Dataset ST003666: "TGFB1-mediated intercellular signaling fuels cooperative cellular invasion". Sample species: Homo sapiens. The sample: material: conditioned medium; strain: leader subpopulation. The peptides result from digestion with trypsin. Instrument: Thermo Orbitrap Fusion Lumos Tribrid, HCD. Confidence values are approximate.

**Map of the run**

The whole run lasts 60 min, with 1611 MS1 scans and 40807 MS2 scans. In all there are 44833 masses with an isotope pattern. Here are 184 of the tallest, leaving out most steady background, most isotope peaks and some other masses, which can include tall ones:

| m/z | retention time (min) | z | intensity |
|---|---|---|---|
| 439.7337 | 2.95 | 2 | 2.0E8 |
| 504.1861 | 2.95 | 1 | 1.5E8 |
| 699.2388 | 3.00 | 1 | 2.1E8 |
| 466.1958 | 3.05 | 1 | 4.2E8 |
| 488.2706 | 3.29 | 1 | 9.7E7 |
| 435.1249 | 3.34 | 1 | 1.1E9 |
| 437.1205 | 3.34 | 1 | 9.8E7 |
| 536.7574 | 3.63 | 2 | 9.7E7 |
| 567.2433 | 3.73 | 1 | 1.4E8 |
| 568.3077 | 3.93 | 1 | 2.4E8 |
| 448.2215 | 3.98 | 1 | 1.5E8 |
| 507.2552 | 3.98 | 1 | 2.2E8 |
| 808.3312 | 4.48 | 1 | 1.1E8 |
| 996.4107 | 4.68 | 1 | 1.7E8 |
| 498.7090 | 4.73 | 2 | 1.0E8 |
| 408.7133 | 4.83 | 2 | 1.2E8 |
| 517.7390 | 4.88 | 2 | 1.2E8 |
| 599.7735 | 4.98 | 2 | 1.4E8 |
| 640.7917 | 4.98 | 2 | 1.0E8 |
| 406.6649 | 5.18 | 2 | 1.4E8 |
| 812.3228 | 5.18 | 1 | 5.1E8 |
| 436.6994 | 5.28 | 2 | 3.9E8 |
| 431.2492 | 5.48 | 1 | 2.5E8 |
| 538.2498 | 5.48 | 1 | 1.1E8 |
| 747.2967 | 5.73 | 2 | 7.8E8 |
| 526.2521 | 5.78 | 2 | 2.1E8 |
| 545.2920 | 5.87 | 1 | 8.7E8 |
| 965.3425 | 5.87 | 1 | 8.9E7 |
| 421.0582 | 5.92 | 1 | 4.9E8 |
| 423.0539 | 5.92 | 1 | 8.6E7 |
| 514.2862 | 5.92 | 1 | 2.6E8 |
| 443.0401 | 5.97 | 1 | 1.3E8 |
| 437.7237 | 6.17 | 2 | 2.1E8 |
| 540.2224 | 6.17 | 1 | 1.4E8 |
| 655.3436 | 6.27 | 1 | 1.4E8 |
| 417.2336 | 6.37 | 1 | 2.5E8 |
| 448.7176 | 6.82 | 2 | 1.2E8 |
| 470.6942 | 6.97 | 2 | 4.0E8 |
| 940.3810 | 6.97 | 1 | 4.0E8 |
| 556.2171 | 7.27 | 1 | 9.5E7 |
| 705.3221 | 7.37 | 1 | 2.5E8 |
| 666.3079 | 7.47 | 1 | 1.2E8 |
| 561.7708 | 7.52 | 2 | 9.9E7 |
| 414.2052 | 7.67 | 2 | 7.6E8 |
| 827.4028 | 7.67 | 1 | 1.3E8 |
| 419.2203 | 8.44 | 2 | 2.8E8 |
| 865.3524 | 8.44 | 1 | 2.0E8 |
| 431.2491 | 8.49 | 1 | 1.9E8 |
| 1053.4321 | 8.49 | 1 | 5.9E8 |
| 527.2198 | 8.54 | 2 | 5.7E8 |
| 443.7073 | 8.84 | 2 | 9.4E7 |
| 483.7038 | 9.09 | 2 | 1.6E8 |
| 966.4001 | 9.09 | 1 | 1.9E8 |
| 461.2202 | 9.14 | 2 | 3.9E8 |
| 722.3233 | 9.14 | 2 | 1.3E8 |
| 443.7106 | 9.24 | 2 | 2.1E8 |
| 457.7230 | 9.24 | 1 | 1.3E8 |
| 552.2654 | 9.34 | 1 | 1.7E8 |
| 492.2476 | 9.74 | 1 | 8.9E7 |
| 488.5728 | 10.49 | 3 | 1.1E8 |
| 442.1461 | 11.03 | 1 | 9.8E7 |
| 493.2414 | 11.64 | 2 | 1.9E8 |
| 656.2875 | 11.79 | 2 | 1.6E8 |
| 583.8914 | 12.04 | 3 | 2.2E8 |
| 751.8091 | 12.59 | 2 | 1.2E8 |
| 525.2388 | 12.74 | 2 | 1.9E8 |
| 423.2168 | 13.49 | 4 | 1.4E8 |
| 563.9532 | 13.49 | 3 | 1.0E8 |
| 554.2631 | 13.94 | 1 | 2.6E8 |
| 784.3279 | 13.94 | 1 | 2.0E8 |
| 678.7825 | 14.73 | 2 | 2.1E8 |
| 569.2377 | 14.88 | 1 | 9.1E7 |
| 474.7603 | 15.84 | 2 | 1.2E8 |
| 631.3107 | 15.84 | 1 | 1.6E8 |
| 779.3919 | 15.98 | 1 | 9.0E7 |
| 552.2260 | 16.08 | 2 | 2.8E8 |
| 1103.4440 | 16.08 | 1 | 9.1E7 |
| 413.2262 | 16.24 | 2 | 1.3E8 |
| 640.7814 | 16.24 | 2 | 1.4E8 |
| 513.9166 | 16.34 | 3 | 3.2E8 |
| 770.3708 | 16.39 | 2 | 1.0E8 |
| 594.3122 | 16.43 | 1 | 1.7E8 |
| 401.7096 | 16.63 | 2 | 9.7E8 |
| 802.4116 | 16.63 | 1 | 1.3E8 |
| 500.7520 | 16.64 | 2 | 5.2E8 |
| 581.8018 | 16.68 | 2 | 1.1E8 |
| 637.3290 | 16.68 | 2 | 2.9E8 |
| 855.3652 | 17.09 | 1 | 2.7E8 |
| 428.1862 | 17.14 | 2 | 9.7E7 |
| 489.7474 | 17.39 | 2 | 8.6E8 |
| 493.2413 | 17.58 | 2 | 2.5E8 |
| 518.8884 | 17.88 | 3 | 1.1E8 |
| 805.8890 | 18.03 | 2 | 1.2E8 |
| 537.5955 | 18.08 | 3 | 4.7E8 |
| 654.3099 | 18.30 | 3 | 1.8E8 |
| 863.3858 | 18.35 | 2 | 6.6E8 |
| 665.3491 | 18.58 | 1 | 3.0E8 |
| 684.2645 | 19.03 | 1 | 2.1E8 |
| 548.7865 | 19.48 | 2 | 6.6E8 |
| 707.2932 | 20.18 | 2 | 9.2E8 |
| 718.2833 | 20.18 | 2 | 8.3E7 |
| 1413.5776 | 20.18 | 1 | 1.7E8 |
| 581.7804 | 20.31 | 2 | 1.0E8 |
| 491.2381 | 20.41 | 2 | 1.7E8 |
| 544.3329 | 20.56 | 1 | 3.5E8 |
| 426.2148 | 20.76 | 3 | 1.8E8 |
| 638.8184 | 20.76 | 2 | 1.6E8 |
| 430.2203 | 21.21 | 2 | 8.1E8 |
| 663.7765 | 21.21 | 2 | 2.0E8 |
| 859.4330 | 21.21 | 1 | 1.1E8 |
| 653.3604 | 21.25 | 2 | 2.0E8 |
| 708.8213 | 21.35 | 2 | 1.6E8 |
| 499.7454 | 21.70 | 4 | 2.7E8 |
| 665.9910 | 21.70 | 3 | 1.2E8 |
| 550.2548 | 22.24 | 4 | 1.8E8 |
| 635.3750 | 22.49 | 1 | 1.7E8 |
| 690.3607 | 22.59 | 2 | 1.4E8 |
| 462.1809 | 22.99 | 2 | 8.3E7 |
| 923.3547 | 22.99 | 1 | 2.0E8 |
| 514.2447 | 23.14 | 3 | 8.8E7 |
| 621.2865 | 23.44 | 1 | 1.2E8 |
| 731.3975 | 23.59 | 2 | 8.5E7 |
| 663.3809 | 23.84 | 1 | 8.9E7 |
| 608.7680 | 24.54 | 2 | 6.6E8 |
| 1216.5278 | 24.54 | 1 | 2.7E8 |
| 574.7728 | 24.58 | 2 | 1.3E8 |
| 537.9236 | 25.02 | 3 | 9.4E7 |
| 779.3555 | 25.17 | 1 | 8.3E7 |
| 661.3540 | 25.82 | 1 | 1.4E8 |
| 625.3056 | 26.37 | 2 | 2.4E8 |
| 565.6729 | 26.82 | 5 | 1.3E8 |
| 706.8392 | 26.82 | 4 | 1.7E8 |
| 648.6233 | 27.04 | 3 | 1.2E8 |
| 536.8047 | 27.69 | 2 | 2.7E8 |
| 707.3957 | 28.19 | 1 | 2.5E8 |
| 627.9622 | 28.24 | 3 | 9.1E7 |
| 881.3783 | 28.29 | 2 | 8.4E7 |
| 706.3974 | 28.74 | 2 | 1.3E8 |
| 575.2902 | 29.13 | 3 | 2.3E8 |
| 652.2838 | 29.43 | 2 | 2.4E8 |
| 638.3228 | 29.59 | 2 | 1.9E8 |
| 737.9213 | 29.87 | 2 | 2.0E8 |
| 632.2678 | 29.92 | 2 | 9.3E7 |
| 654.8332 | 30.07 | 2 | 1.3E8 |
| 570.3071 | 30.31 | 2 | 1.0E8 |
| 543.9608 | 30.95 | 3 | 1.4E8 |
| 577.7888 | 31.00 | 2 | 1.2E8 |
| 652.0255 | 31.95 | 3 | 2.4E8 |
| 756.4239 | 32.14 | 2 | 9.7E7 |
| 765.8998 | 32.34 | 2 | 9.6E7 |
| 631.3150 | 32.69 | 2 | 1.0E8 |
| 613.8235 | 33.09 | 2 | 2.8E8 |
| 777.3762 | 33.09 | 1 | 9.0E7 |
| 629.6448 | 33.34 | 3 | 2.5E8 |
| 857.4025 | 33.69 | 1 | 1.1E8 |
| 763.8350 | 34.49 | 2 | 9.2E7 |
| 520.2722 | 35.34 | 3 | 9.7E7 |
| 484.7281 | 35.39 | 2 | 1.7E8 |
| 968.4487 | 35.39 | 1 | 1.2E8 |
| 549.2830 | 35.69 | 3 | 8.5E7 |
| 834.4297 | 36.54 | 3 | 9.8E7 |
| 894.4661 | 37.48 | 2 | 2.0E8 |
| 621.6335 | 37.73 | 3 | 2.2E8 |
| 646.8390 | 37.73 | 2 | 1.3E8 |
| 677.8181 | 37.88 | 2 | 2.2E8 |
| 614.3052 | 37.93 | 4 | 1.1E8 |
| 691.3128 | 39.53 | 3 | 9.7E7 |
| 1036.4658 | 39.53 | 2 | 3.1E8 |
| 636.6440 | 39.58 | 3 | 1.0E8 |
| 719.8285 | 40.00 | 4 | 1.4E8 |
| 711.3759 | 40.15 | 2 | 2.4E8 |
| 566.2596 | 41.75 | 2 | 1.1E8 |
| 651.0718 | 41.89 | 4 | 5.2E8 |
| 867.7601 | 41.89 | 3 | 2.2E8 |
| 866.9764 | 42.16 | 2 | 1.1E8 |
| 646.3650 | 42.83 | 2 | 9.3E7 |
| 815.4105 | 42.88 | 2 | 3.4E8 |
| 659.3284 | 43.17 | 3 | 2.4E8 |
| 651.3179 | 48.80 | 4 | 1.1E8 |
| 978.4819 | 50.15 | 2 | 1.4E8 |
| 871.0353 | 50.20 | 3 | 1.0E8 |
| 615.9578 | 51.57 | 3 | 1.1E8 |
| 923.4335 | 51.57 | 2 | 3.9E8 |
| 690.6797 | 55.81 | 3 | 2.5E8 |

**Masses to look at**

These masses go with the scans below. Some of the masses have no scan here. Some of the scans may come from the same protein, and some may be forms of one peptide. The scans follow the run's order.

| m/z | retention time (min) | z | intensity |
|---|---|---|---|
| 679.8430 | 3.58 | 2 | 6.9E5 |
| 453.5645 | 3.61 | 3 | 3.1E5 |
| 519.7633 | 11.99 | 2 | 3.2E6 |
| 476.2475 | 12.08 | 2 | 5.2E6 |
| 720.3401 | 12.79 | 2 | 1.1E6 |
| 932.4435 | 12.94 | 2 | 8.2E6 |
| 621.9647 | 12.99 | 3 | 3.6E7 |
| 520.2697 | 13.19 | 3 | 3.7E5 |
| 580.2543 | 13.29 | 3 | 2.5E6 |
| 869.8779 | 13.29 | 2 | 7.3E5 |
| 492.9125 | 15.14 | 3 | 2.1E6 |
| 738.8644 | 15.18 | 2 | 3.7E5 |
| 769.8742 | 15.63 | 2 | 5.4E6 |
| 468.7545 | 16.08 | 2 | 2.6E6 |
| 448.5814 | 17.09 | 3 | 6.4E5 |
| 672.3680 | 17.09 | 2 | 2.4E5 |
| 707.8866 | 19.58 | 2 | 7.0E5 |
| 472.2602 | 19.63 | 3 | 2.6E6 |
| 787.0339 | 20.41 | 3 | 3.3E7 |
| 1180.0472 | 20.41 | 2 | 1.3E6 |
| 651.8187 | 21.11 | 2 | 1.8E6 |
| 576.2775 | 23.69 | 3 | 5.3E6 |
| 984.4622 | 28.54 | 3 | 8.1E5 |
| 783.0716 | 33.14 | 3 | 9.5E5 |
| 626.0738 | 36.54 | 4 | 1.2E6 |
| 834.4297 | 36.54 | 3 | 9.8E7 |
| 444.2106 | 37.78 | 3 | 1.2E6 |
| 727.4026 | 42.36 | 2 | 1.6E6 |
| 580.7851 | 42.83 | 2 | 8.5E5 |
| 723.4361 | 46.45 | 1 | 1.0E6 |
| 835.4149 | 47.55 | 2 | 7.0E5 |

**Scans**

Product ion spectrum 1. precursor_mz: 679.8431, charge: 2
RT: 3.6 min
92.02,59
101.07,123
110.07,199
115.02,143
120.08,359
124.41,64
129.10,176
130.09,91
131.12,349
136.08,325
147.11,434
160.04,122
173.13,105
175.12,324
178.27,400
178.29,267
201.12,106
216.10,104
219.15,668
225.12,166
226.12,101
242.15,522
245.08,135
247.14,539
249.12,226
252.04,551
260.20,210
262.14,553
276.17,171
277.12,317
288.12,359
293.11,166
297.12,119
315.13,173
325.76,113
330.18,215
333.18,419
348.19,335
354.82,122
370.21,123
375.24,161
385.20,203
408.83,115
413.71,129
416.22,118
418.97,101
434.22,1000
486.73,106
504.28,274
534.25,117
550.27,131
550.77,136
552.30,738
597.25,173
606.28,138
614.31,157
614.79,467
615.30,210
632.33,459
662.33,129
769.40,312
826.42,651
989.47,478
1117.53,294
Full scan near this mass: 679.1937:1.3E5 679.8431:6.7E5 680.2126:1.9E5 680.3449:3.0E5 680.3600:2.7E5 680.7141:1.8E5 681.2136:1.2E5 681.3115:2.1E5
Likeliest peptide: IQQYGHQEVTR
Match probability: 99%
Assignments: 826.42 (y7), 242.15 (b2), 989.47 (y8), 614.79 (y10-NH3^2+), 632.33 (y5), 136.08 (Y immonium), 175.12 (y1), 769.40 (y6), 1117.53 (y9), 504.28 (y4), 615.30 (y5-NH3), 385.20 (y6^2+), 110.07 (H immonium), 276.17 (y2), 225.12 (b2-NH3), 375.24 (y3), 550.77 (y9-NH3^2+), 550.27 (y9-H2O^2+), 413.71 (y7^2+), 101.07 (Q immonium), 370.21 (b3), 486.73 (y8-NH3^2+)

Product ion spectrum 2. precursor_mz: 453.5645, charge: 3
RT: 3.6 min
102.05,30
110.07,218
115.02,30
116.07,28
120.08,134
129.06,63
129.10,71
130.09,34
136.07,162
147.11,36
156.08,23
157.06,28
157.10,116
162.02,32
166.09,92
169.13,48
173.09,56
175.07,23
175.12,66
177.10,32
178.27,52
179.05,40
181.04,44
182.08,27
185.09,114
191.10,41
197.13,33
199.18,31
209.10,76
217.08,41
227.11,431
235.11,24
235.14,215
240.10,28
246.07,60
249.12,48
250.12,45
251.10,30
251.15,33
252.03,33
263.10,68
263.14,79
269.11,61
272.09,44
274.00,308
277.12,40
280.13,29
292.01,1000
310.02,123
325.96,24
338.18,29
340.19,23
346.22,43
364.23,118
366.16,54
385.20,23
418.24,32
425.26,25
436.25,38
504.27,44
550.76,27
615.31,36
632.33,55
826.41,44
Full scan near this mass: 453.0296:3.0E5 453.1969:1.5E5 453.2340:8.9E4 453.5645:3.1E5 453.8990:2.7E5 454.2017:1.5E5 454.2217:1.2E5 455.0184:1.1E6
The same neutral mass as scan 1, in a different charge state and at about the same time. Recurring here: scan 1's y1, y4, y5, y6^2+ and y7.
Likeliest peptide: IQQYGHQEVTR
Match probability: 80%
Assignments: 110.07 (H immonium), 136.07 (Y immonium), 175.12 (y1), 632.33 (y5), 826.41 (y7), 504.27 (y4), 615.31 (y5-NH3), 102.05 (E immonium), 550.76 (y9-NH3^2+), 385.20 (y6^2+)

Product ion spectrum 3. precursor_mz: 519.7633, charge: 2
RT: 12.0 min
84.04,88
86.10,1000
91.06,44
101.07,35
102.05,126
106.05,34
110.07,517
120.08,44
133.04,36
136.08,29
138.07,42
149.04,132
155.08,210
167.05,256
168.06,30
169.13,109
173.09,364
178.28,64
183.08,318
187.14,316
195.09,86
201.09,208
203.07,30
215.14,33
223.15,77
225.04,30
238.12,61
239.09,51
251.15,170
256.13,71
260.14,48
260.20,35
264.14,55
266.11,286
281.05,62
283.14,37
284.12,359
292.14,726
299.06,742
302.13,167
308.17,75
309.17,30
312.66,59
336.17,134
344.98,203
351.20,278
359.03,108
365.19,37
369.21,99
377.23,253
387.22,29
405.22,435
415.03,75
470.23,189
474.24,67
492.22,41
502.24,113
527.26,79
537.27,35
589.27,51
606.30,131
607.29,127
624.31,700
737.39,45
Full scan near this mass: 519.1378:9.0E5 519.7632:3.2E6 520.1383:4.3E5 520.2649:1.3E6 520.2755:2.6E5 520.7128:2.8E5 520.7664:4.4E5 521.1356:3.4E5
Likeliest peptide: EATIPGHLNS
Match probability: 99%
Assignments: 86.10 (L/I immonium), 292.14 (int(PGH)), 624.31 (y6), 110.07 (H immonium), 405.22 (int(IPGH)), 173.09 (a2), 284.12 (b3-H2O), 183.08 (b2-H2O), 187.14 (int(TI-CO)), 155.08 (int(PG)), 201.09 (b2), 470.23 (y4), 251.15 (int(HL)), 302.13 (b3), 606.30 (y6-H2O), 607.29 (y6-NH3), 102.05 (a1), 369.21 (int(TIPG)), 84.04 (E-H2O immonium), 195.09 (int(GH)), 527.26 (y5), 223.15 (int(HL-CO)), 308.17 (int(GHL)), 312.66 (y6^2+), 737.39 (y7), 365.19 (int(HLN)), 106.05 (y1), 215.14 (int(TI)), 203.07 (y2-NH3)

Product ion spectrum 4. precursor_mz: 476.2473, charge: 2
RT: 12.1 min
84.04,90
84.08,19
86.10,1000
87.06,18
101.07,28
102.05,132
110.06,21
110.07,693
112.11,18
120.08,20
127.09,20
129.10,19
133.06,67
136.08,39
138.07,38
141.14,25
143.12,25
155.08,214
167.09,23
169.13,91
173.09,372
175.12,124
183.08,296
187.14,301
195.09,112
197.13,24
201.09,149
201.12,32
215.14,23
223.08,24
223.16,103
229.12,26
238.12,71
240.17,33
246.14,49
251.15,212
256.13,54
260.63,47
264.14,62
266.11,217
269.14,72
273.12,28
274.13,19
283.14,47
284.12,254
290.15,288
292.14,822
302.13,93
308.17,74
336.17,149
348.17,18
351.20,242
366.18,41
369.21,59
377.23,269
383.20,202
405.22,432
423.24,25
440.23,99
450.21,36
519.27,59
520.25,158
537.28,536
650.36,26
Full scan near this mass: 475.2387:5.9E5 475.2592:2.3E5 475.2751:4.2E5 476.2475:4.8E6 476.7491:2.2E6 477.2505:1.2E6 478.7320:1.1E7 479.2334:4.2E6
Compared with scan 3, this peptide measures about 87.03 Da lighter. Recurring here: that scan's b2 and b3. Shifted by that mass, divided by the ion's charge: scan 3's y4 to 383.20 (y3 here), y5 to 440.23 (y4 here), y6 to 537.28 (y5 here), y6^2+ to 269.14 (y5^2+ here), y7 to 650.36 (y6 here).
Likeliest peptide: EATIPGHLN
Match probability: 99%
Assignments: 86.10 (L/I immonium), 292.14 (int(PGH)), 110.07 (H immonium), 537.28 (y5), 405.22 (int(IPGH)), 173.09 (a2), 187.14 (int(TI-CO)), 183.08 (b2-H2O), 284.12 (b3-H2O), 155.08 (int(PG)), 251.15 (int(HL)), 383.20 (y3), 520.25 (y5-NH3), 201.09 (b2), 102.05 (a1), 195.09 (int(GH)), 223.16 (int(HL-CO)), 440.23 (y4), 302.13 (b3), 84.04 (E-H2O immonium), 308.17 (int(GHL)), 269.14 (y5^2+), 133.06 (y1), 369.21 (int(TIPG)), 246.14 (y2), 260.63 (y5-NH3^2+), 366.18 (y3-NH3), 650.36 (y6), 229.12 (y2-NH3), 197.13 (int(TI-H2O)), 167.09 (int(GH-CO)), 215.14 (int(TI)), 127.09 (int(PG-CO)), 87.06 (N immonium)

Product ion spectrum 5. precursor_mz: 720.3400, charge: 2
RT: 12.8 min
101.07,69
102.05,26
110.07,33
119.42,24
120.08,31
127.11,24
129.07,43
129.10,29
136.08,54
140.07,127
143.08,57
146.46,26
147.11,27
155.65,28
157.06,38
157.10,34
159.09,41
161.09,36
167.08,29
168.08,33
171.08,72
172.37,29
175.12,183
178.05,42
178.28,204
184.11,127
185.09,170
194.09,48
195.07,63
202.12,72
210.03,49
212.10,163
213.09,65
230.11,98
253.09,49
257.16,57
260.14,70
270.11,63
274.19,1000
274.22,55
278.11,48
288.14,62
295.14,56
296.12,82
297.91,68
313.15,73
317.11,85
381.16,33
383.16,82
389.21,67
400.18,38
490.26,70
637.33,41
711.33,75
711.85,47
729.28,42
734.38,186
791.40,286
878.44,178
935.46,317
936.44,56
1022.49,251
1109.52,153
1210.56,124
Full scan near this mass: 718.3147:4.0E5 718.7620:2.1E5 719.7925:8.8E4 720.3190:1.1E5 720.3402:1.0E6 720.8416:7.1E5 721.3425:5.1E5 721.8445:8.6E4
Likeliest peptide: QTTSSGSGPFTDVR
Match probability: 99%
Assignments: 274.19 (y2), 935.46 (y9), 791.40 (y7), 1022.49 (y10), 734.38 (y6), 175.12 (y1), 878.44 (y8), 212.10 (b2-H2O), 1109.52 (y11), 1210.56 (y12), 230.11 (b2), 711.33 (prec-H2O^2+), 313.15 (b3-H2O), 202.12 (a2), 490.26 (y4), 101.07 (a1), 389.21 (y3), 213.09 (b2-NH3), 257.16 (y2-NH3), 637.33 (y5), 400.18 (b4-H2O), 120.08 (F immonium)

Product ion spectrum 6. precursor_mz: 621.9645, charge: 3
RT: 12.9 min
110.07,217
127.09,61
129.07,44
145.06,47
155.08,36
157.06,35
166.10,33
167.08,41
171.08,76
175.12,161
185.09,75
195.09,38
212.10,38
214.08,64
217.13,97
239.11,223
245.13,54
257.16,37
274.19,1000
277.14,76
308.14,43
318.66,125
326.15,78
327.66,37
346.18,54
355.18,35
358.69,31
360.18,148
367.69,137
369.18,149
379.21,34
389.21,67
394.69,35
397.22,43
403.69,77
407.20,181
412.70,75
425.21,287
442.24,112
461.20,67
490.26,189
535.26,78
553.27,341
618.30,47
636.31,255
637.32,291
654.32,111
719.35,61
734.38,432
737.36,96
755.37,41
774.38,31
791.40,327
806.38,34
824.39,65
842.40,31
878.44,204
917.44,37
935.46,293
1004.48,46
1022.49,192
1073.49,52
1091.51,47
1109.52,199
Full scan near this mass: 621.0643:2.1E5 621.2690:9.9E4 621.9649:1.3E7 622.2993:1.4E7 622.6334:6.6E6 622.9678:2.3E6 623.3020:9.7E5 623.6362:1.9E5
Relative to scan 5, this peptide measures about 424.21 Da heavier. Shared peaks include that scan's y4, y5, y6, y7, y8, y9, y10 and y11. Shifted by that mass: that scan's b2 to 654.32 (b6 here).
Likeliest peptide: HTSVQTTSSGSGPFTDVR
Match probability: 99%
Assignments: 274.19 (y2), 734.38 (y6), 553.27 (b5), 791.40 (y7), 935.46 (y9), 637.32 (y5), 425.21 (b4), 636.31 (b6-H2O), 239.11 (b2), 110.07 (H immonium), 878.44 (y8), 1109.52 (y11), 1022.49 (y10), 490.26 (y4), 407.20 (b4-H2O), 175.12 (y1), 369.18 (b7-H2O^2+), 367.69 (y6^2+), 318.66 (b6-H2O^2+), 654.32 (b6), 217.13 (int(PF-CO)), 737.36 (b7-H2O), 535.26 (b5-H2O), 326.15 (b3), 277.14 (b5^2+), 412.70 (b8-H2O^2+), 389.21 (y3), 461.20 (int(PFTD)), 824.39 (b8-H2O), 127.09 (int(GP-CO)), 346.18 (int(PFT)), 245.13 (int(PF)), 1073.49 (b11), 145.06 (int(SG)), 1091.51 (y11-H2O), 1004.48 (y10-H2O), 308.14 (b3-H2O), 397.22 (a4), 755.37 (b7), 327.66 (b6^2+), 917.44 (y9-H2O), 257.16 (y2-NH3), 155.08 (int(GP)), 358.69 (y6-H2O^2+), 842.40 (b8), 774.38 (y7-NH3)

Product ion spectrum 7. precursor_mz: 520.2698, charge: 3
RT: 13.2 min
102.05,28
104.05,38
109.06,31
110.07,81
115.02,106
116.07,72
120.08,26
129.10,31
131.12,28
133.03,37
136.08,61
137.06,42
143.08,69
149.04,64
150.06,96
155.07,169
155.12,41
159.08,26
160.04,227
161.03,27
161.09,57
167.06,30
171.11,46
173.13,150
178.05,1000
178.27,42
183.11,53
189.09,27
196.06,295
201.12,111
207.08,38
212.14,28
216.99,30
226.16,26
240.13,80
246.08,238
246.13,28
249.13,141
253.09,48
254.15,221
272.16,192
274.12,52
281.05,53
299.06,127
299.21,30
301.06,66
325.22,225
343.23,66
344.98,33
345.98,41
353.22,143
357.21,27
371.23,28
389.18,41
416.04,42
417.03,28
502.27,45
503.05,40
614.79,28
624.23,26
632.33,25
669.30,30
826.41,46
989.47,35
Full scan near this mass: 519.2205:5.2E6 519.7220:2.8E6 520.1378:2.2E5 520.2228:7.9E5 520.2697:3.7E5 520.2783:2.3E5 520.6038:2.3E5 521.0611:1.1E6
Relative to scan 1, the neutral mass is about 200.12 Da heavier. Recurring here: that scan's y5, y7 and y8.
Likeliest peptide: ISIQQYGHQEVTR
Match probability: 55%
Assignments: 173.13 (a2), 201.12 (b2), 110.07 (H immonium), 136.08 (Y immonium), 183.11 (b2-H2O), 826.41 (y7), 989.47 (y8), 614.79 (y10-NH3^2+), 102.05 (E immonium), 632.33 (y5)

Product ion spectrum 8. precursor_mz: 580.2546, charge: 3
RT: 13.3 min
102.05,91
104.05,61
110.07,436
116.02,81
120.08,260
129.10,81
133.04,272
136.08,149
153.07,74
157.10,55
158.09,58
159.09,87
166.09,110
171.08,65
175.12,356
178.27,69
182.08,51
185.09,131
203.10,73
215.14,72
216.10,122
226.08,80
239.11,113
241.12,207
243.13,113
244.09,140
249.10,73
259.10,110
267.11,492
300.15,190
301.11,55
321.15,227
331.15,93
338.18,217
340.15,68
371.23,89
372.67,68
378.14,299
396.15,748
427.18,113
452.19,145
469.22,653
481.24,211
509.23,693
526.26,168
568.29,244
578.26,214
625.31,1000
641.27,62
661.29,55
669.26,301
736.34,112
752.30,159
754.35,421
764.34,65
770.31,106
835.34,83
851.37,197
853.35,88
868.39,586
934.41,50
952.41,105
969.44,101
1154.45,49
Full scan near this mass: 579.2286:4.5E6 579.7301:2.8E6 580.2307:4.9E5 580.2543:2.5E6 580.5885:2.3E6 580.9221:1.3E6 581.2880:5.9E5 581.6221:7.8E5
Likeliest peptide: HEEIC[Carbamidomethyl]TTNEGVMYR
Match probability: 99%
Assignments: 625.31 (y5), 396.15 (b3), 509.23 (b4), 469.22 (y3), 868.39 (y7), 267.11 (b2), 110.07 (H immonium), 754.35 (y6), 175.12 (y1), 669.26 (b5), 378.14 (b3-H2O), 133.04 (C(cam) immonium), 568.29 (y4), 321.15 (y2-NH3), 338.18 (y2), 481.24 (a4), 851.37 (y7-NH3), 752.30 (b6-H2O), 136.08 (Y immonium), 452.19 (y3-NH3), 244.09 (int(NE)), 185.09 (int(TT-H2O)), 216.10 (int(TN)), 243.13 (int(EI)), 427.18 (b7-H2O^2+), 239.11 (a2), 736.34 (y6-H2O), 770.31 (b6), 952.41 (y8-NH3), 969.44 (y8), 102.05 (E immonium), 853.35 (b7-H2O), 129.10 (int(GV-CO)), 226.08 (int(NE-H2O)), 249.10 (b2-H2O), 203.10 (int(TT)), 215.14 (int(EI-CO)), 641.27 (a5), 104.05 (M immonium), 158.09 (y1-NH3), 157.10 (int(GV)), 301.11 (int(NEG))

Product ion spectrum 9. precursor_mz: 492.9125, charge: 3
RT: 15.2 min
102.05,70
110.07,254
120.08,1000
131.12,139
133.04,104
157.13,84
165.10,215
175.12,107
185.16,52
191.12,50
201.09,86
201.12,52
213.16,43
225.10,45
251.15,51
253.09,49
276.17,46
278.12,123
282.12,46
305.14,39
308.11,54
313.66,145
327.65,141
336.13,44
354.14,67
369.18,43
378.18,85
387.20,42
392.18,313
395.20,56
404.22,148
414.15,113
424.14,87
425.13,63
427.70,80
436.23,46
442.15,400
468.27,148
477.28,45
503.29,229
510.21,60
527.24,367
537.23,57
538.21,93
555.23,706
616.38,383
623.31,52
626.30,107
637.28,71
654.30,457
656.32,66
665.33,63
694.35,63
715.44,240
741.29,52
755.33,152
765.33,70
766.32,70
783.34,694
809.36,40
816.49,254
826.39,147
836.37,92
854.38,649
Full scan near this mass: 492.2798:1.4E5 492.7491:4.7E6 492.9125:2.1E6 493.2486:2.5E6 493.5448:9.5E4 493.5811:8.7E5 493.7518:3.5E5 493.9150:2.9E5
Likeliest peptide: FC[Carbamidomethyl]TDHTVLVQTR
Match probability: 99%
Assignments: 120.08 (F immonium), 616.38 (y5), 816.49 (y7), 110.07 (H immonium), 715.44 (y6), 503.29 (y4), 404.22 (y3), 468.27 (y8-H2O^2+), 175.12 (y1), 133.04 (C(cam) immonium), 354.14 (int(TDH)), 665.33 (y11^2+), 308.11 (b2), 276.17 (y2), 477.28 (y8^2+), 336.13 (int(TDH-H2O)), 387.20 (y3-NH3)

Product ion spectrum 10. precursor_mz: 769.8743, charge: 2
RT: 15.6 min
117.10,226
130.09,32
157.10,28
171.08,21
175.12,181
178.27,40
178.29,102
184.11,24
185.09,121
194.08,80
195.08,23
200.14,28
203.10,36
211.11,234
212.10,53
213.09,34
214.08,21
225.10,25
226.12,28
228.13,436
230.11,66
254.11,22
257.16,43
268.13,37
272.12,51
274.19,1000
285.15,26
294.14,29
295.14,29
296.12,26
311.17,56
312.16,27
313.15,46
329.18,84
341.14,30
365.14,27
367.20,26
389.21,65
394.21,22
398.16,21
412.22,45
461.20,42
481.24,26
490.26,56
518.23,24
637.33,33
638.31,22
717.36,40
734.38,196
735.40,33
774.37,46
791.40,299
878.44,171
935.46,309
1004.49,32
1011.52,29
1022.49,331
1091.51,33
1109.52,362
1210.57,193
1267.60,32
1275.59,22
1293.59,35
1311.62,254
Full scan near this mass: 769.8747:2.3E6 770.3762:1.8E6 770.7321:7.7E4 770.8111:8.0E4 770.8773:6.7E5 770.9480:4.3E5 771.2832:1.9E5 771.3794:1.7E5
Against scan 5, the neutral mass is about 99.07 Da heavier. The peaks in common include that scan's y5, y6, y7, y8, y9, y10, y11 and y12. Shifted by that mass: that scan's b2 to 329.18 (b3 here).
Likeliest peptide: VQTTSSGSGPFTDVR
Match probability: 99%
Assignments: 274.19 (y2), 228.13 (b2), 1109.52 (y11), 1022.49 (y10), 935.46 (y9), 791.40 (y7), 1311.62 (y13), 211.11 (b2-NH3), 734.38 (y6), 1210.57 (y12), 175.12 (y1), 878.44 (y8), 185.09 (int(TT-H2O)), 329.18 (b3), 230.11 (int(QT)), 389.21 (y3), 490.26 (y4), 311.17 (b3-H2O), 212.10 (int(QT-H2O)), 774.37 (y7-NH3), 412.22 (b4-H2O), 257.16 (y2-NH3), 461.20 (int(PFTD)), 717.36 (y6-NH3), 203.10 (int(TT)), 637.33 (y5), 1091.51 (y11-H2O), 1004.49 (y10-H2O), 200.14 (a2), 312.16 (b3-NH3)

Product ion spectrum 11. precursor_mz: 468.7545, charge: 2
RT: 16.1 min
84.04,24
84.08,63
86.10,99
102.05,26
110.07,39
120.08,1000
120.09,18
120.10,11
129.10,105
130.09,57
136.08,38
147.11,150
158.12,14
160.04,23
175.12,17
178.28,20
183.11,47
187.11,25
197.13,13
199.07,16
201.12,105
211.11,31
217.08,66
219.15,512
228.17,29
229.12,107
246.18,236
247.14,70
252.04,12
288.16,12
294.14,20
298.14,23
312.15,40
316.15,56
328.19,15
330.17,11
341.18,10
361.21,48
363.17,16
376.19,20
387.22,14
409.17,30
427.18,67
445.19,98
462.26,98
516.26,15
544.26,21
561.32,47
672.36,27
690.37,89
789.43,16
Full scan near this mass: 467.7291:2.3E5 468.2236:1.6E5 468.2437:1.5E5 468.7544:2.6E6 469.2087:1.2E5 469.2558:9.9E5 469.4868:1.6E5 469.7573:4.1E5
Likeliest peptide: FVEVTDVK
Match probability: 99%
Assignments: 120.08 (F immonium), 219.15 (a2), 246.18 (y2), 147.11 (y1), 229.12 (int(VE)), 201.12 (int(VT)), 129.10 (y1-H2O), 445.19 (int(EVTD)), 462.26 (y4), 690.37 (y6), 247.14 (b2), 217.08 (int(TD)), 84.08 (K-NH3 immonium), 130.09 (y1-NH3), 316.15 (int(VTD)), 361.21 (y3), 183.11 (int(VT-H2O)), 561.32 (y5), 312.15 (int(EVT-H2O)), 211.11 (int(VE-H2O)), 228.17 (y2-H2O), 672.36 (y6-H2O), 102.05 (E immonium), 84.04 (E-H2O immonium), 298.14 (int(VTD-H2O)), 376.19 (b3), 199.07 (int(TD-H2O)), 789.43 (y7), 328.19 (int(VEV)), 330.17 (int(EVT))

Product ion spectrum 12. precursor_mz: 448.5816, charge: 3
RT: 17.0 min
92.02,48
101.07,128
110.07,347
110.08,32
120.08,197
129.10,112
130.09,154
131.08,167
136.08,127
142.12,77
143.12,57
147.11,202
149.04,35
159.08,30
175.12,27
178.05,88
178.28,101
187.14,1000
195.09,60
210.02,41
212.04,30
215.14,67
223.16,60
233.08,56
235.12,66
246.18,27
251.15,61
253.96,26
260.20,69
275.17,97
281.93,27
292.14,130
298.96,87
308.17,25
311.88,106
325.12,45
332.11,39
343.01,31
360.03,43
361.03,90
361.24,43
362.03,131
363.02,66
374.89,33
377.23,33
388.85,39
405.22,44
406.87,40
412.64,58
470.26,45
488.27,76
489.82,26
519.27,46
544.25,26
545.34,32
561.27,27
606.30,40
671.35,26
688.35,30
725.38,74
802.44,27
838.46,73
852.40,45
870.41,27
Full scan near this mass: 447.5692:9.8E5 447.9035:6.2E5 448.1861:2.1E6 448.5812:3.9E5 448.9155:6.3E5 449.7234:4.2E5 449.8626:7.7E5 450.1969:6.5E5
Likeliest peptide: TIPGHLNSYTIK
Match probability: 99%
Assignments: 187.14 (a2), 110.07 (H immonium), 147.11 (y1), 130.09 (y1-NH3), 292.14 (int(PGH)), 136.08 (Y immonium), 129.10 (y1-H2O), 488.27 (y8^2+), 725.38 (y6), 838.46 (y7), 260.20 (y2), 215.14 (b2), 251.15 (int(HL)), 195.09 (int(GH)), 223.16 (int(HL-CO)), 405.22 (int(IPGH)), 361.24 (y3), 606.30 (int(PGHLNS))

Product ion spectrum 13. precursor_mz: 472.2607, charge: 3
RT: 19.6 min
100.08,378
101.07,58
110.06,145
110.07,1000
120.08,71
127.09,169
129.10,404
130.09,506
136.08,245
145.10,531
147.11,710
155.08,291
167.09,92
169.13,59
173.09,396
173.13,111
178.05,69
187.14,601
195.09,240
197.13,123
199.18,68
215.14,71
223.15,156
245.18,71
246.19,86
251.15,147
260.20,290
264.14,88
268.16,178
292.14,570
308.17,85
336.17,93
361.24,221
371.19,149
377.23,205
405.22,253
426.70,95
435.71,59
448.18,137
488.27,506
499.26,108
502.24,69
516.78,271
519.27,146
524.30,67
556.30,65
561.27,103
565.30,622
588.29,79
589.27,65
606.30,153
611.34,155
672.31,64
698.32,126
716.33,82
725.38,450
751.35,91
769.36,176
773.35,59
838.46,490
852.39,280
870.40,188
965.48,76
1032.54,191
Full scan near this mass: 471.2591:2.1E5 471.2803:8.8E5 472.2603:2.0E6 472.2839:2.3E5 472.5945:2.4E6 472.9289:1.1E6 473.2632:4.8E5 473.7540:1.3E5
Against scan 12, this peptide measures about 71.04 Da heavier. The peaks in common include scan 12's y1, y2, y3, y6, y7 and y8^2+.
Likeliest peptide: ATIPGHLNSYTIK
Match probability: 99%
Assignments: 110.07 (H immonium), 147.11 (y1), 565.30 (y10^2+), 187.14 (int(TI-CO)), 292.14 (int(PGH)), 145.10 (a2), 488.27 (y8^2+), 130.09 (y1-NH3), 838.46 (y7), 725.38 (y6), 129.10 (y1-H2O), 173.09 (b2), 155.08 (b2-H2O), 260.20 (y2), 516.78 (y9^2+), 405.22 (int(IPGH)), 136.08 (Y immonium), 195.09 (int(GH)), 361.24 (y3), 1032.54 (y9), 268.16 (b3-H2O), 223.15 (int(HL-CO)), 611.34 (y5), 606.30 (int(PGHLNS)), 251.15 (int(HL)), 519.27 (int(PGHLN)), 197.13 (int(TI-H2O)), 167.09 (int(GH-CO)), 308.17 (int(GHL)), 215.14 (int(TI)), 524.30 (y4), 556.30 (y10-H2O^2+)

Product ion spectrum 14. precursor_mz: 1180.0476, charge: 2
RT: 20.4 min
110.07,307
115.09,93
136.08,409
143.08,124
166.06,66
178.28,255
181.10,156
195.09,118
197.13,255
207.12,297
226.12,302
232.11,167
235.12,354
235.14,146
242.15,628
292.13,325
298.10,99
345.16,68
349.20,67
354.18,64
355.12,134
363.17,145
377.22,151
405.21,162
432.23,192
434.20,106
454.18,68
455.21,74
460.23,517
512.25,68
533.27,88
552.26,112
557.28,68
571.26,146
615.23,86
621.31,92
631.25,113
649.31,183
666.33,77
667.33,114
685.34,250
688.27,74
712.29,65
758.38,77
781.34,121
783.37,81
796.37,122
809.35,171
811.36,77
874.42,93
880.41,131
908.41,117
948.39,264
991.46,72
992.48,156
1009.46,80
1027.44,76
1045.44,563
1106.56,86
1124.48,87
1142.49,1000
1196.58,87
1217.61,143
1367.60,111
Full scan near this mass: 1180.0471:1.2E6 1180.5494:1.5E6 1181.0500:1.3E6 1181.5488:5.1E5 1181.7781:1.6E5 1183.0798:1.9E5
Likeliest peptide: AAVYQPQPHPQPPPYGHC[Carbamidomethyl]VTD
Match probability: 99%
Assignments: 1142.49 (y10), 242.15 (b3), 1045.44 (y9), 460.23 (int(PQPH)), 136.08 (Y immonium), 235.12 (int(PH)), 292.13 (int(YQ)), 110.07 (H immonium), 226.12 (int(QP)), 207.12 (int(PH-CO)), 948.39 (y8), 685.34 (int(PQPHPQ)), 649.31 (int(PPPYGH)), 405.21 (b4), 377.22 (a4), 1217.61 (b11), 355.12 (int(GHC[Carbamidomethyl])), 143.08 (b2), 195.09 (int(GH)), 631.25 (y5), 552.26 (int(PPYGH)), 1367.60 (y12), 298.10 (int(HC[Carbamidomethyl])), 115.09 (a2), 533.27 (b5), 1124.48 (y10-H2O), 615.23 (int(PYGHC[Carbamidomethyl])), 758.38 (b7), 1027.44 (y9-H2O), 688.27 (y6), 512.25 (int(PPPYG)), 557.28 (int(PQPHP)), 354.18 (int(QPQ))

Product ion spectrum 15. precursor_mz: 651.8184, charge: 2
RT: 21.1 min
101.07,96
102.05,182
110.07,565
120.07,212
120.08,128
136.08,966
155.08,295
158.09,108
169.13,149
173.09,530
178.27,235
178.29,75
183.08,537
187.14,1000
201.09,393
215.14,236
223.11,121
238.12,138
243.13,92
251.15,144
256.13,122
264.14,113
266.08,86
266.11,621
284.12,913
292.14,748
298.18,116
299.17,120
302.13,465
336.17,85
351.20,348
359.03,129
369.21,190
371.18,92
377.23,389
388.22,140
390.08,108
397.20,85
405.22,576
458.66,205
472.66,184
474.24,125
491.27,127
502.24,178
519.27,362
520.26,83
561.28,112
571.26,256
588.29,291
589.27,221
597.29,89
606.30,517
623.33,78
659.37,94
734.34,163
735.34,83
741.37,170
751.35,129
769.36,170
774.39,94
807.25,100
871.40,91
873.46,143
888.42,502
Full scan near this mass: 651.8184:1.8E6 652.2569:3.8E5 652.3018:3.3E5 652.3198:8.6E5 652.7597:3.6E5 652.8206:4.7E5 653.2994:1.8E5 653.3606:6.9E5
Relative to scan 3, this peptide measures about 264.11 Da heavier. Shared peaks include that scan's b2 and b3. Shifted by that mass: scan 3's y4 to 734.34 (y6 here), y6 to 888.42 (y8 here).
Likeliest peptide: EATIPGHLNSYT
Match probability: 99%
Assignments: 136.08 (Y immonium), 284.12 (b3-H2O), 292.14 (int(PGH)), 405.22 (int(IPGH)), 110.07 (H immonium), 183.08 (b2-H2O), 173.09 (a2), 606.30 (int(PGHLNS)), 888.42 (y8), 302.13 (b3), 201.09 (b2), 519.27 (int(PGHLN)), 120.07 (y1), 369.21 (int(TIPG)), 102.05 (a1), 502.24 (b10-NH3^2+), 734.34 (y6), 871.40 (y8-NH3), 597.29 (y5), 397.20 (b4-H2O)

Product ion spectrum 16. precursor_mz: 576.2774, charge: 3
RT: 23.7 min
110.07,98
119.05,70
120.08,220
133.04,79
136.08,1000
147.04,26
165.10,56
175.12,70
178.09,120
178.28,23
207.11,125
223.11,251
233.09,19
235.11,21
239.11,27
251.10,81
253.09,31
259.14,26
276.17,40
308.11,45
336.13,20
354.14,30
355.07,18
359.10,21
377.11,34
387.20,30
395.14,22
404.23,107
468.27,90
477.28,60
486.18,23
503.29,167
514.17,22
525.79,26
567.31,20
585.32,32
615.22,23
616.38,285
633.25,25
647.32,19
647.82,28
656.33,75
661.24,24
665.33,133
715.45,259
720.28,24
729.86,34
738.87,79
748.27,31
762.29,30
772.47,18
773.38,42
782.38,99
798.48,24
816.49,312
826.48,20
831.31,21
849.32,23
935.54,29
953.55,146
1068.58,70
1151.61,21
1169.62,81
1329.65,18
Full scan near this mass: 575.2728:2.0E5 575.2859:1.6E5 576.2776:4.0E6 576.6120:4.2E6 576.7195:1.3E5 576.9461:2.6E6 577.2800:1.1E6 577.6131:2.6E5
Compared with scan 9, this peptide measures about 250.09 Da heavier. Shared peaks include scan 9's y2, y3, y4, y5, y6, y7, y8^2+ and y11^2+.
Likeliest peptide: YSFC[Carbamidomethyl]TDHTVLVQTR
Match probability: 99%
Assignments: 136.08 (Y immonium), 816.49 (y7), 616.38 (y5), 715.45 (y6), 223.11 (a2), 120.08 (F immonium), 503.29 (y4), 953.55 (y8), 665.33 (y11^2+), 207.11 (int(SF-CO)), 404.23 (y3), 782.38 (y13^2+), 110.07 (H immonium), 468.27 (y8-H2O^2+), 1169.62 (y10), 251.10 (b2), 133.04 (C(cam) immonium), 738.87 (y12^2+), 656.33 (y11-H2O^2+), 1068.58 (y9), 175.12 (y1), 477.28 (y8^2+), 308.11 (int(FC[Carbamidomethyl])), 773.38 (y13-H2O^2+), 276.17 (y2), 377.11 (int(C[Carbamidomethyl]TD)), 729.86 (y12-H2O^2+), 585.32 (y10^2+), 253.09 (int(DH)), 354.14 (int(TDH)), 387.20 (y3-NH3), 935.54 (y8-H2O), 239.11 (int(HT)), 259.14 (y2-NH3), 525.79 (y9-H2O^2+), 798.48 (y7-H2O), 514.17 (int(C[Carbamidomethyl]TDH)), 395.14 (int(SFC[Carbamidomethyl])), 359.10 (int(C[Carbamidomethyl]TD-H2O)), 235.11 (int(SF)), 1151.61 (y10-H2O), 336.13 (int(TDH-H2O)), 233.09 (b2-H2O), 1329.65 (y11)

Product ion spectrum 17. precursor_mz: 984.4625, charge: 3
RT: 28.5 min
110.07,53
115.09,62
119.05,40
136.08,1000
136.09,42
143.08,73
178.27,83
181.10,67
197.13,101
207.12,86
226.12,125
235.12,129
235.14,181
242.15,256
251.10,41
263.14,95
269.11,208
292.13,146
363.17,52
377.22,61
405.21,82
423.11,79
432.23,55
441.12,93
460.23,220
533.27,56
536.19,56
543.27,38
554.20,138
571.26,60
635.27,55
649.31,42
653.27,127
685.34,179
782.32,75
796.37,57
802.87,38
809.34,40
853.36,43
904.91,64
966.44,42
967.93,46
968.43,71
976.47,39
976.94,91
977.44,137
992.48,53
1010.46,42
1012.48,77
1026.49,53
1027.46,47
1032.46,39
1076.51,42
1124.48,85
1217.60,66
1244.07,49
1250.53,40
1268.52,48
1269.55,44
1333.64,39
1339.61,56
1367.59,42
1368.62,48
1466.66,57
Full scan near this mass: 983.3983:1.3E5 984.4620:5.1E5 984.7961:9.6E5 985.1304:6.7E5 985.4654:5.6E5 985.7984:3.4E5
Relative to scan 14, the neutral mass is about 592.29 Da heavier. The peaks in common include scan 14's b2, b3, b4, b5 and b11.
Likeliest peptide: AAVYQPQPHPQPPPYGHC[Carbamidomethyl]VTDSGVVYS
Match probability: 90%
Assignments: 136.08 (Y immonium), 242.15 (b3), 460.23 (int(PQPH)), 269.11 (y2), 685.34 (int(PQPHPQ)), 405.21 (b4), 143.08 (b2), 1217.60 (b11), 115.09 (a2), 377.22 (a4), 533.27 (b5), 992.48 (b9), 110.07 (H immonium), 649.31 (b12-NH3^2+), 251.10 (y2-H2O), 1333.64 (b25-NH3^2+)

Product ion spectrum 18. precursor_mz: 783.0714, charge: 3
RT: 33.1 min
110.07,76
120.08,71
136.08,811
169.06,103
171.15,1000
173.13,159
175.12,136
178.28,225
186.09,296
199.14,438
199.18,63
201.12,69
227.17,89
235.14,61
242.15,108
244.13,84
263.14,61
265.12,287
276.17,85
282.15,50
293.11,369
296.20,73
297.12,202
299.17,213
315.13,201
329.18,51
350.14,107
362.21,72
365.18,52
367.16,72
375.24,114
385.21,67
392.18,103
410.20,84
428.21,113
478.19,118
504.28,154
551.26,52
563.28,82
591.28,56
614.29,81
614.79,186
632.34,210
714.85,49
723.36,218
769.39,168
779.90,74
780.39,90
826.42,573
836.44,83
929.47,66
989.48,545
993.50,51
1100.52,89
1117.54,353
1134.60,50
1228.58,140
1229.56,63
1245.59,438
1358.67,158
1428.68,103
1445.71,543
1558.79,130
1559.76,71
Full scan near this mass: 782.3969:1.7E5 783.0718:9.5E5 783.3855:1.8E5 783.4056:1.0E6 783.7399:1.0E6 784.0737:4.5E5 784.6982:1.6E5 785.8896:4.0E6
Against scan 1, the neutral mass is about 988.52 Da heavier. The peaks in common include scan 1's y3, y4, y5, y6, y6^2+, y7, y8 and y9.
Likeliest peptide: VVYEGQLISIQQYGHQEVTR
Match probability: 99%
Assignments: 171.15 (a2), 136.08 (Y immonium), 826.42 (y7), 989.48 (y8), 1445.71 (y12), 1245.59 (y10), 199.14 (b2), 293.11 (int(YE)), 1117.54 (y9), 186.09 (int(GQ)), 265.12 (int(YE-CO)), 723.36 (y12^2+), 299.17 (int(GQL)), 632.34 (y5), 297.12 (int(EGQ-H2O)), 315.13 (int(EGQ)), 614.79 (y10-NH3^2+), 769.39 (y6), 173.13 (int(IS-CO)), 1358.67 (y11), 504.28 (y4), 1228.58 (y10-NH3), 175.12 (y1), 1558.79 (y13), 478.19 (int(YEGQ)), 375.24 (y3), 428.21 (int(EGQL)), 242.15 (int(QL)), 350.14 (int(YEG)), 392.18 (int(VYE)), 1428.68 (y12-NH3), 1100.52 (y9-NH3), 227.17 (int(LI)), 276.17 (y2), 244.13 (y4-NH3^2+), 836.44 (y14^2+), 614.29 (y10-H2O^2+), 110.07 (H immonium), 779.90 (y13^2+), 362.21 (b3), 201.12 (int(IS)), 385.21 (y6^2+), 199.18 (int(LI-CO)), 235.14 (int(VY-CO)), 263.14 (int(VY)), 329.18 (int(SIQ)), 993.50 (y17^2+), 714.85 (y12-NH3^2+)

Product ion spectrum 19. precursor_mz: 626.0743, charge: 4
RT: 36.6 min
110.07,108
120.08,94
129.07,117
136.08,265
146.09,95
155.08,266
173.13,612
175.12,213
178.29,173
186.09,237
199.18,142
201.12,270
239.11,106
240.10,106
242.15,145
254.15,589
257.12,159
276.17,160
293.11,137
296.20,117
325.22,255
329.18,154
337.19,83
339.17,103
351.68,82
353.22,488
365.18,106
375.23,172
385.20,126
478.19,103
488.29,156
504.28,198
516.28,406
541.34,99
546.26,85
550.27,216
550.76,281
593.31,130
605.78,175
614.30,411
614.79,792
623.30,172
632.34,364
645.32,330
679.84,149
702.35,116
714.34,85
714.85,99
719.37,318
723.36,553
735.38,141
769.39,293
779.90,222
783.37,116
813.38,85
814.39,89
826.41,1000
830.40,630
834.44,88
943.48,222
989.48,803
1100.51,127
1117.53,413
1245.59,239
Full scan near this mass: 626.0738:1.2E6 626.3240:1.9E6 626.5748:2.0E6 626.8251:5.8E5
Against scan 18, the neutral mass is about 154.08 Da heavier. Recurring here: that scan's y6, y6^2+, y7, y8, y9, y10, y12^2+ and y13^2+. Shifted by that mass: scan 18's b2 to 353.22 (b4 here), b3 to 516.28 (b5 here).
Likeliest peptide: PGVVYEGQLISIQQYGHQEVTR
Match probability: 99%
Assignments: 826.41 (y7), 989.48 (y8), 614.79 (y10-NH3^2+), 830.40 (b8), 173.13 (int(IS-CO)), 254.15 (b3), 723.36 (y12^2+), 353.22 (b4), 1117.53 (y9), 614.30 (y10-H2O^2+), 516.28 (b5), 632.34 (y5), 645.32 (b6), 769.39 (y6), 550.76 (y9-NH3^2+), 201.12 (int(IS)), 155.08 (b2), 136.08 (Y immonium), 325.22 (a4), 1245.59 (y10), 186.09 (int(GQ)), 943.48 (b9), 779.90 (y13^2+), 550.27 (y9-H2O^2+), 175.12 (y1), 504.28 (y4), 375.23 (y3), 623.30 (y10^2+), 276.17 (y2), 257.12 (int(QQ)), 488.29 (a5), 329.18 (int(SIQ)), 679.84 (y11^2+), 242.15 (int(QL)), 293.11 (int(YE)), 1100.51 (y9-NH3), 385.20 (y6^2+), 702.35 (b7), 110.07 (H immonium), 478.19 (int(YEGQ)), 714.85 (y12-NH3^2+), 814.39 (b8-NH3 iso1), 813.38 (b8-NH3)

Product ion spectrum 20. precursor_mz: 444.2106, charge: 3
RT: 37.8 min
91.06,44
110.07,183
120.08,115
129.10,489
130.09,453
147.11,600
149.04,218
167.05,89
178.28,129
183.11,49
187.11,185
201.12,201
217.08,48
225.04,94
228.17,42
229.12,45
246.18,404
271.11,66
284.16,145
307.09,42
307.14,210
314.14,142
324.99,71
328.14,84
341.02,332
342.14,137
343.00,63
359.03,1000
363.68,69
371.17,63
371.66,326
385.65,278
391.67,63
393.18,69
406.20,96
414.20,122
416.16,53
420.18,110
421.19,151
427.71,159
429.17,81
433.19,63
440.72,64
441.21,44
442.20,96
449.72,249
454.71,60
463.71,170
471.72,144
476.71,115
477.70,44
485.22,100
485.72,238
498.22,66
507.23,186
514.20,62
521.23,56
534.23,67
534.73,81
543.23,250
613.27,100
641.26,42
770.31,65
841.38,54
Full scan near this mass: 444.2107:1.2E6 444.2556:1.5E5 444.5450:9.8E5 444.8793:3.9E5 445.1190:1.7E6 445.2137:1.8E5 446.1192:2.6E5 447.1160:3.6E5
Likeliest peptide: unidentified

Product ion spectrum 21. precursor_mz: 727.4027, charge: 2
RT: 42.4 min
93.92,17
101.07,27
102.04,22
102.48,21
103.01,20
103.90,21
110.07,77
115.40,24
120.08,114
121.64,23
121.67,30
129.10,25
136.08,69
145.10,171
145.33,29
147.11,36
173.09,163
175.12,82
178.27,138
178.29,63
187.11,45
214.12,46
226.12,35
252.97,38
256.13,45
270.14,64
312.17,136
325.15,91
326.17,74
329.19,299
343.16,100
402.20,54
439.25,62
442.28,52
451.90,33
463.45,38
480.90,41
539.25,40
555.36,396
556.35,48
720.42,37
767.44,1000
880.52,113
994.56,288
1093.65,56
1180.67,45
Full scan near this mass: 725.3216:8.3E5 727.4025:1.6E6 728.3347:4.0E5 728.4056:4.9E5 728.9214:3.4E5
Likeliest peptide: TATSVNIPDLLPGR
Match probability: 99%
Assignments: 767.44 (y7), 555.36 (y5), 329.19 (y3), 994.56 (y9), 145.10 (a2), 173.09 (b2), 312.17 (y3-NH3), 880.52 (y8), 343.16 (b4-H2O), 175.12 (y1), 326.17 (int(IPD)), 439.25 (int(IPDL)), 1093.65 (y10), 402.20 (int(TSVN)), 442.28 (y4), 214.12 (int(VN)), 187.11 (int(SV)), 1180.67 (y11), 256.13 (b3-H2O)

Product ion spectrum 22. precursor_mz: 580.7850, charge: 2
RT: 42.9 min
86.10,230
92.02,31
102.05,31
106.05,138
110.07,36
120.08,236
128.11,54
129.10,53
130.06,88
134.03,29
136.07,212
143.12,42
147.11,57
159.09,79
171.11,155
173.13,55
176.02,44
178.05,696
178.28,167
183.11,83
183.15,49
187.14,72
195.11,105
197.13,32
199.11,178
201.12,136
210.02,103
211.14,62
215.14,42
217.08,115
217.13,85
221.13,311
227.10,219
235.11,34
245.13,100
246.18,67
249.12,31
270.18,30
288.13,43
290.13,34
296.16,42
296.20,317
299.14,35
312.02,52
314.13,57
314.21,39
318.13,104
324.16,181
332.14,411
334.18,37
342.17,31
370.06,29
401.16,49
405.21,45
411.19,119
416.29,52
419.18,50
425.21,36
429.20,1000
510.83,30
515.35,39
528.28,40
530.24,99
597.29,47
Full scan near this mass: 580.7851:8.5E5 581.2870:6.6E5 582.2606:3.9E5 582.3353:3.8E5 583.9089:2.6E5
Likeliest peptide: VTIMWTPPES
Match probability: 99%
Assignments: 429.20 (y4), 332.14 (y3), 296.20 (b3-H2O), 86.10 (L/I immonium), 324.16 (int(PPE)), 106.05 (y1), 201.12 (b2), 411.19 (y4-H2O), 217.08 (y2-H2O), 530.24 (y5), 183.11 (b2-H2O), 159.09 (W immonium), 314.13 (y3-H2O), 173.13 (a2), 419.18 (int(MWT)), 401.16 (int(MWT-H2O)), 296.16 (int(TPP)), 314.21 (b3), 102.05 (E immonium)

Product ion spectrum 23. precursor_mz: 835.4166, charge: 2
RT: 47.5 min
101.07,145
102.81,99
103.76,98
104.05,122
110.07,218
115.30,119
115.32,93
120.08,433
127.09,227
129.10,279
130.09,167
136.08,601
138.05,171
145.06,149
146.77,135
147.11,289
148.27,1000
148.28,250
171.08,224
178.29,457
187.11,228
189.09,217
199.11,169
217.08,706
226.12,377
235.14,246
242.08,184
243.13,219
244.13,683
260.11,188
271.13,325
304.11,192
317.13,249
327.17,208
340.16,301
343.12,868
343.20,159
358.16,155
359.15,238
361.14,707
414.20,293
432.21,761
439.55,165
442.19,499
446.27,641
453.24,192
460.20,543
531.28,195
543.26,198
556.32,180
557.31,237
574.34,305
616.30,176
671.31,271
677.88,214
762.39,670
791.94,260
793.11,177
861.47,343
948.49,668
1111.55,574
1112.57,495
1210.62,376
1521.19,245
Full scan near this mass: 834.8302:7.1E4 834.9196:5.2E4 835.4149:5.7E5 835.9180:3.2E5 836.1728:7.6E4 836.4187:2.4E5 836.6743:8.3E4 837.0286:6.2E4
Likeliest peptide: TDSGVVYSVGMQWLK
Match probability: 99%
Assignments: 343.12 (b4-H2O), 432.21 (a5), 361.14 (b4), 217.08 (b2), 244.13 (int(SGV)), 762.39 (y6), 948.49 (y8), 446.27 (y3), 136.08 (Y immonium), 1111.55 (y9), 460.20 (b5), 442.19 (b5-H2O), 226.12 (int(SGV-H2O)), 1210.62 (y10), 861.47 (y7), 574.34 (y4), 147.11 (y1), 129.10 (y1-H2O), 317.13 (int(GMQ)), 359.15 (int(DSGV)), 557.31 (y4-NH3), 187.11 (int(SV)), 189.09 (a2), 304.11 (b3), 556.32 (y4-H2O), 130.09 (y1-NH3), 145.06 (int(SG)), 101.07 (Q immonium), 104.05 (M immonium)

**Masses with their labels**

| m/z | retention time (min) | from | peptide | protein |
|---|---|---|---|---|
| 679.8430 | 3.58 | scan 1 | IQQYGHQEVTR | FN1 |
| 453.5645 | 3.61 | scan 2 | IQQYGHQEVTR (uncertain) | FN1, if the peptide is right |
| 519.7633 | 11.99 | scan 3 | EATIPGHLNS | FN1 |
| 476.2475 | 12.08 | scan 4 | EATIPGHLN | FN1 |
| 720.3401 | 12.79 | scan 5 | QTTSSGSGPFTDVR | FN1 |
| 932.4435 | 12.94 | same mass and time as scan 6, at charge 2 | HTSVQTTSSGSGPFTDVR | FN1 |
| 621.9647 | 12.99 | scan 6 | HTSVQTTSSGSGPFTDVR | FN1 |
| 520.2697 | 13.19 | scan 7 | ISIQQYGHQEVTR (uncertain) | FN1, if the peptide is right |
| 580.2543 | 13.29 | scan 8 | HEEIC[Carbamidomethyl]TTNEGVMYR | FN1 |
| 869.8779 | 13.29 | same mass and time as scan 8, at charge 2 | HEEIC[Carbamidomethyl]TTNEGVMYR | FN1 |
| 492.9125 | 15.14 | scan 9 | FC[Carbamidomethyl]TDHTVLVQTR | FN1 |
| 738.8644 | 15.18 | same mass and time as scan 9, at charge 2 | FC[Carbamidomethyl]TDHTVLVQTR | FN1 |
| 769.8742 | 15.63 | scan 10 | VQTTSSGSGPFTDVR | FN1 |
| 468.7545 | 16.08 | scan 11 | FVEVTDVK | FN1 |
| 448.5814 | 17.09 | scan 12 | TIPGHLNSYTIK | FN1 |
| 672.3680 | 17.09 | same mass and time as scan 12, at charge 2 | TIPGHLNSYTIK | FN1 |
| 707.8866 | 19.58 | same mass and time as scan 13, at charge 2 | ATIPGHLNSYTIK | FN1 |
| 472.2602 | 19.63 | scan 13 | ATIPGHLNSYTIK | FN1 |
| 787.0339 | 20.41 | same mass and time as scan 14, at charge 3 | AAVYQPQPHPQPPPYGHC[Carbamidomethyl]VTD | FN1 |
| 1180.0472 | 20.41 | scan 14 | AAVYQPQPHPQPPPYGHC[Carbamidomethyl]VTD | FN1 |
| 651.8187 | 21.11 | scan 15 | EATIPGHLNSYT | FN1 |
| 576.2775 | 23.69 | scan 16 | YSFC[Carbamidomethyl]TDHTVLVQTR | FN1 |
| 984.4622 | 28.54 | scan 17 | AAVYQPQPHPQPPPYGHC[Carbamidomethyl]VTDSGVVYS | FN1 |
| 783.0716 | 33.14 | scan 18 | VVYEGQLISIQQYGHQEVTR | FN1 |
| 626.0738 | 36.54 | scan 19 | PGVVYEGQLISIQQYGHQEVTR | FN1 |
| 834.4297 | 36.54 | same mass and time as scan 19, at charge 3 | PGVVYEGQLISIQQYGHQEVTR | FN1 |
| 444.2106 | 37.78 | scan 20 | unlabelled | - |
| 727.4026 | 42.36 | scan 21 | TATSVNIPDLLPGR | FN1 |
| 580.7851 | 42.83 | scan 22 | VTIMWTPPES | FN1 |
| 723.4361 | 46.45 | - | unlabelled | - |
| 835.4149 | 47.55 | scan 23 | TDSGVVYSVGMQWLK | FN1 |

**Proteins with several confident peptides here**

- Scans 1, 3, 4, 5, 6, 8, 9, 10, 11, 12, 13, 14, 15, 16, 17, 18, 19, 21, 22 and 23: 20 peptides of Fibronectin (FN1, P02751). These scans cover residues 273-324, 398-411, 466-479, 656-669, 673-694, 771-784 and 915-932 of its 2477 residues. Scans 2 and 7 may belong here too.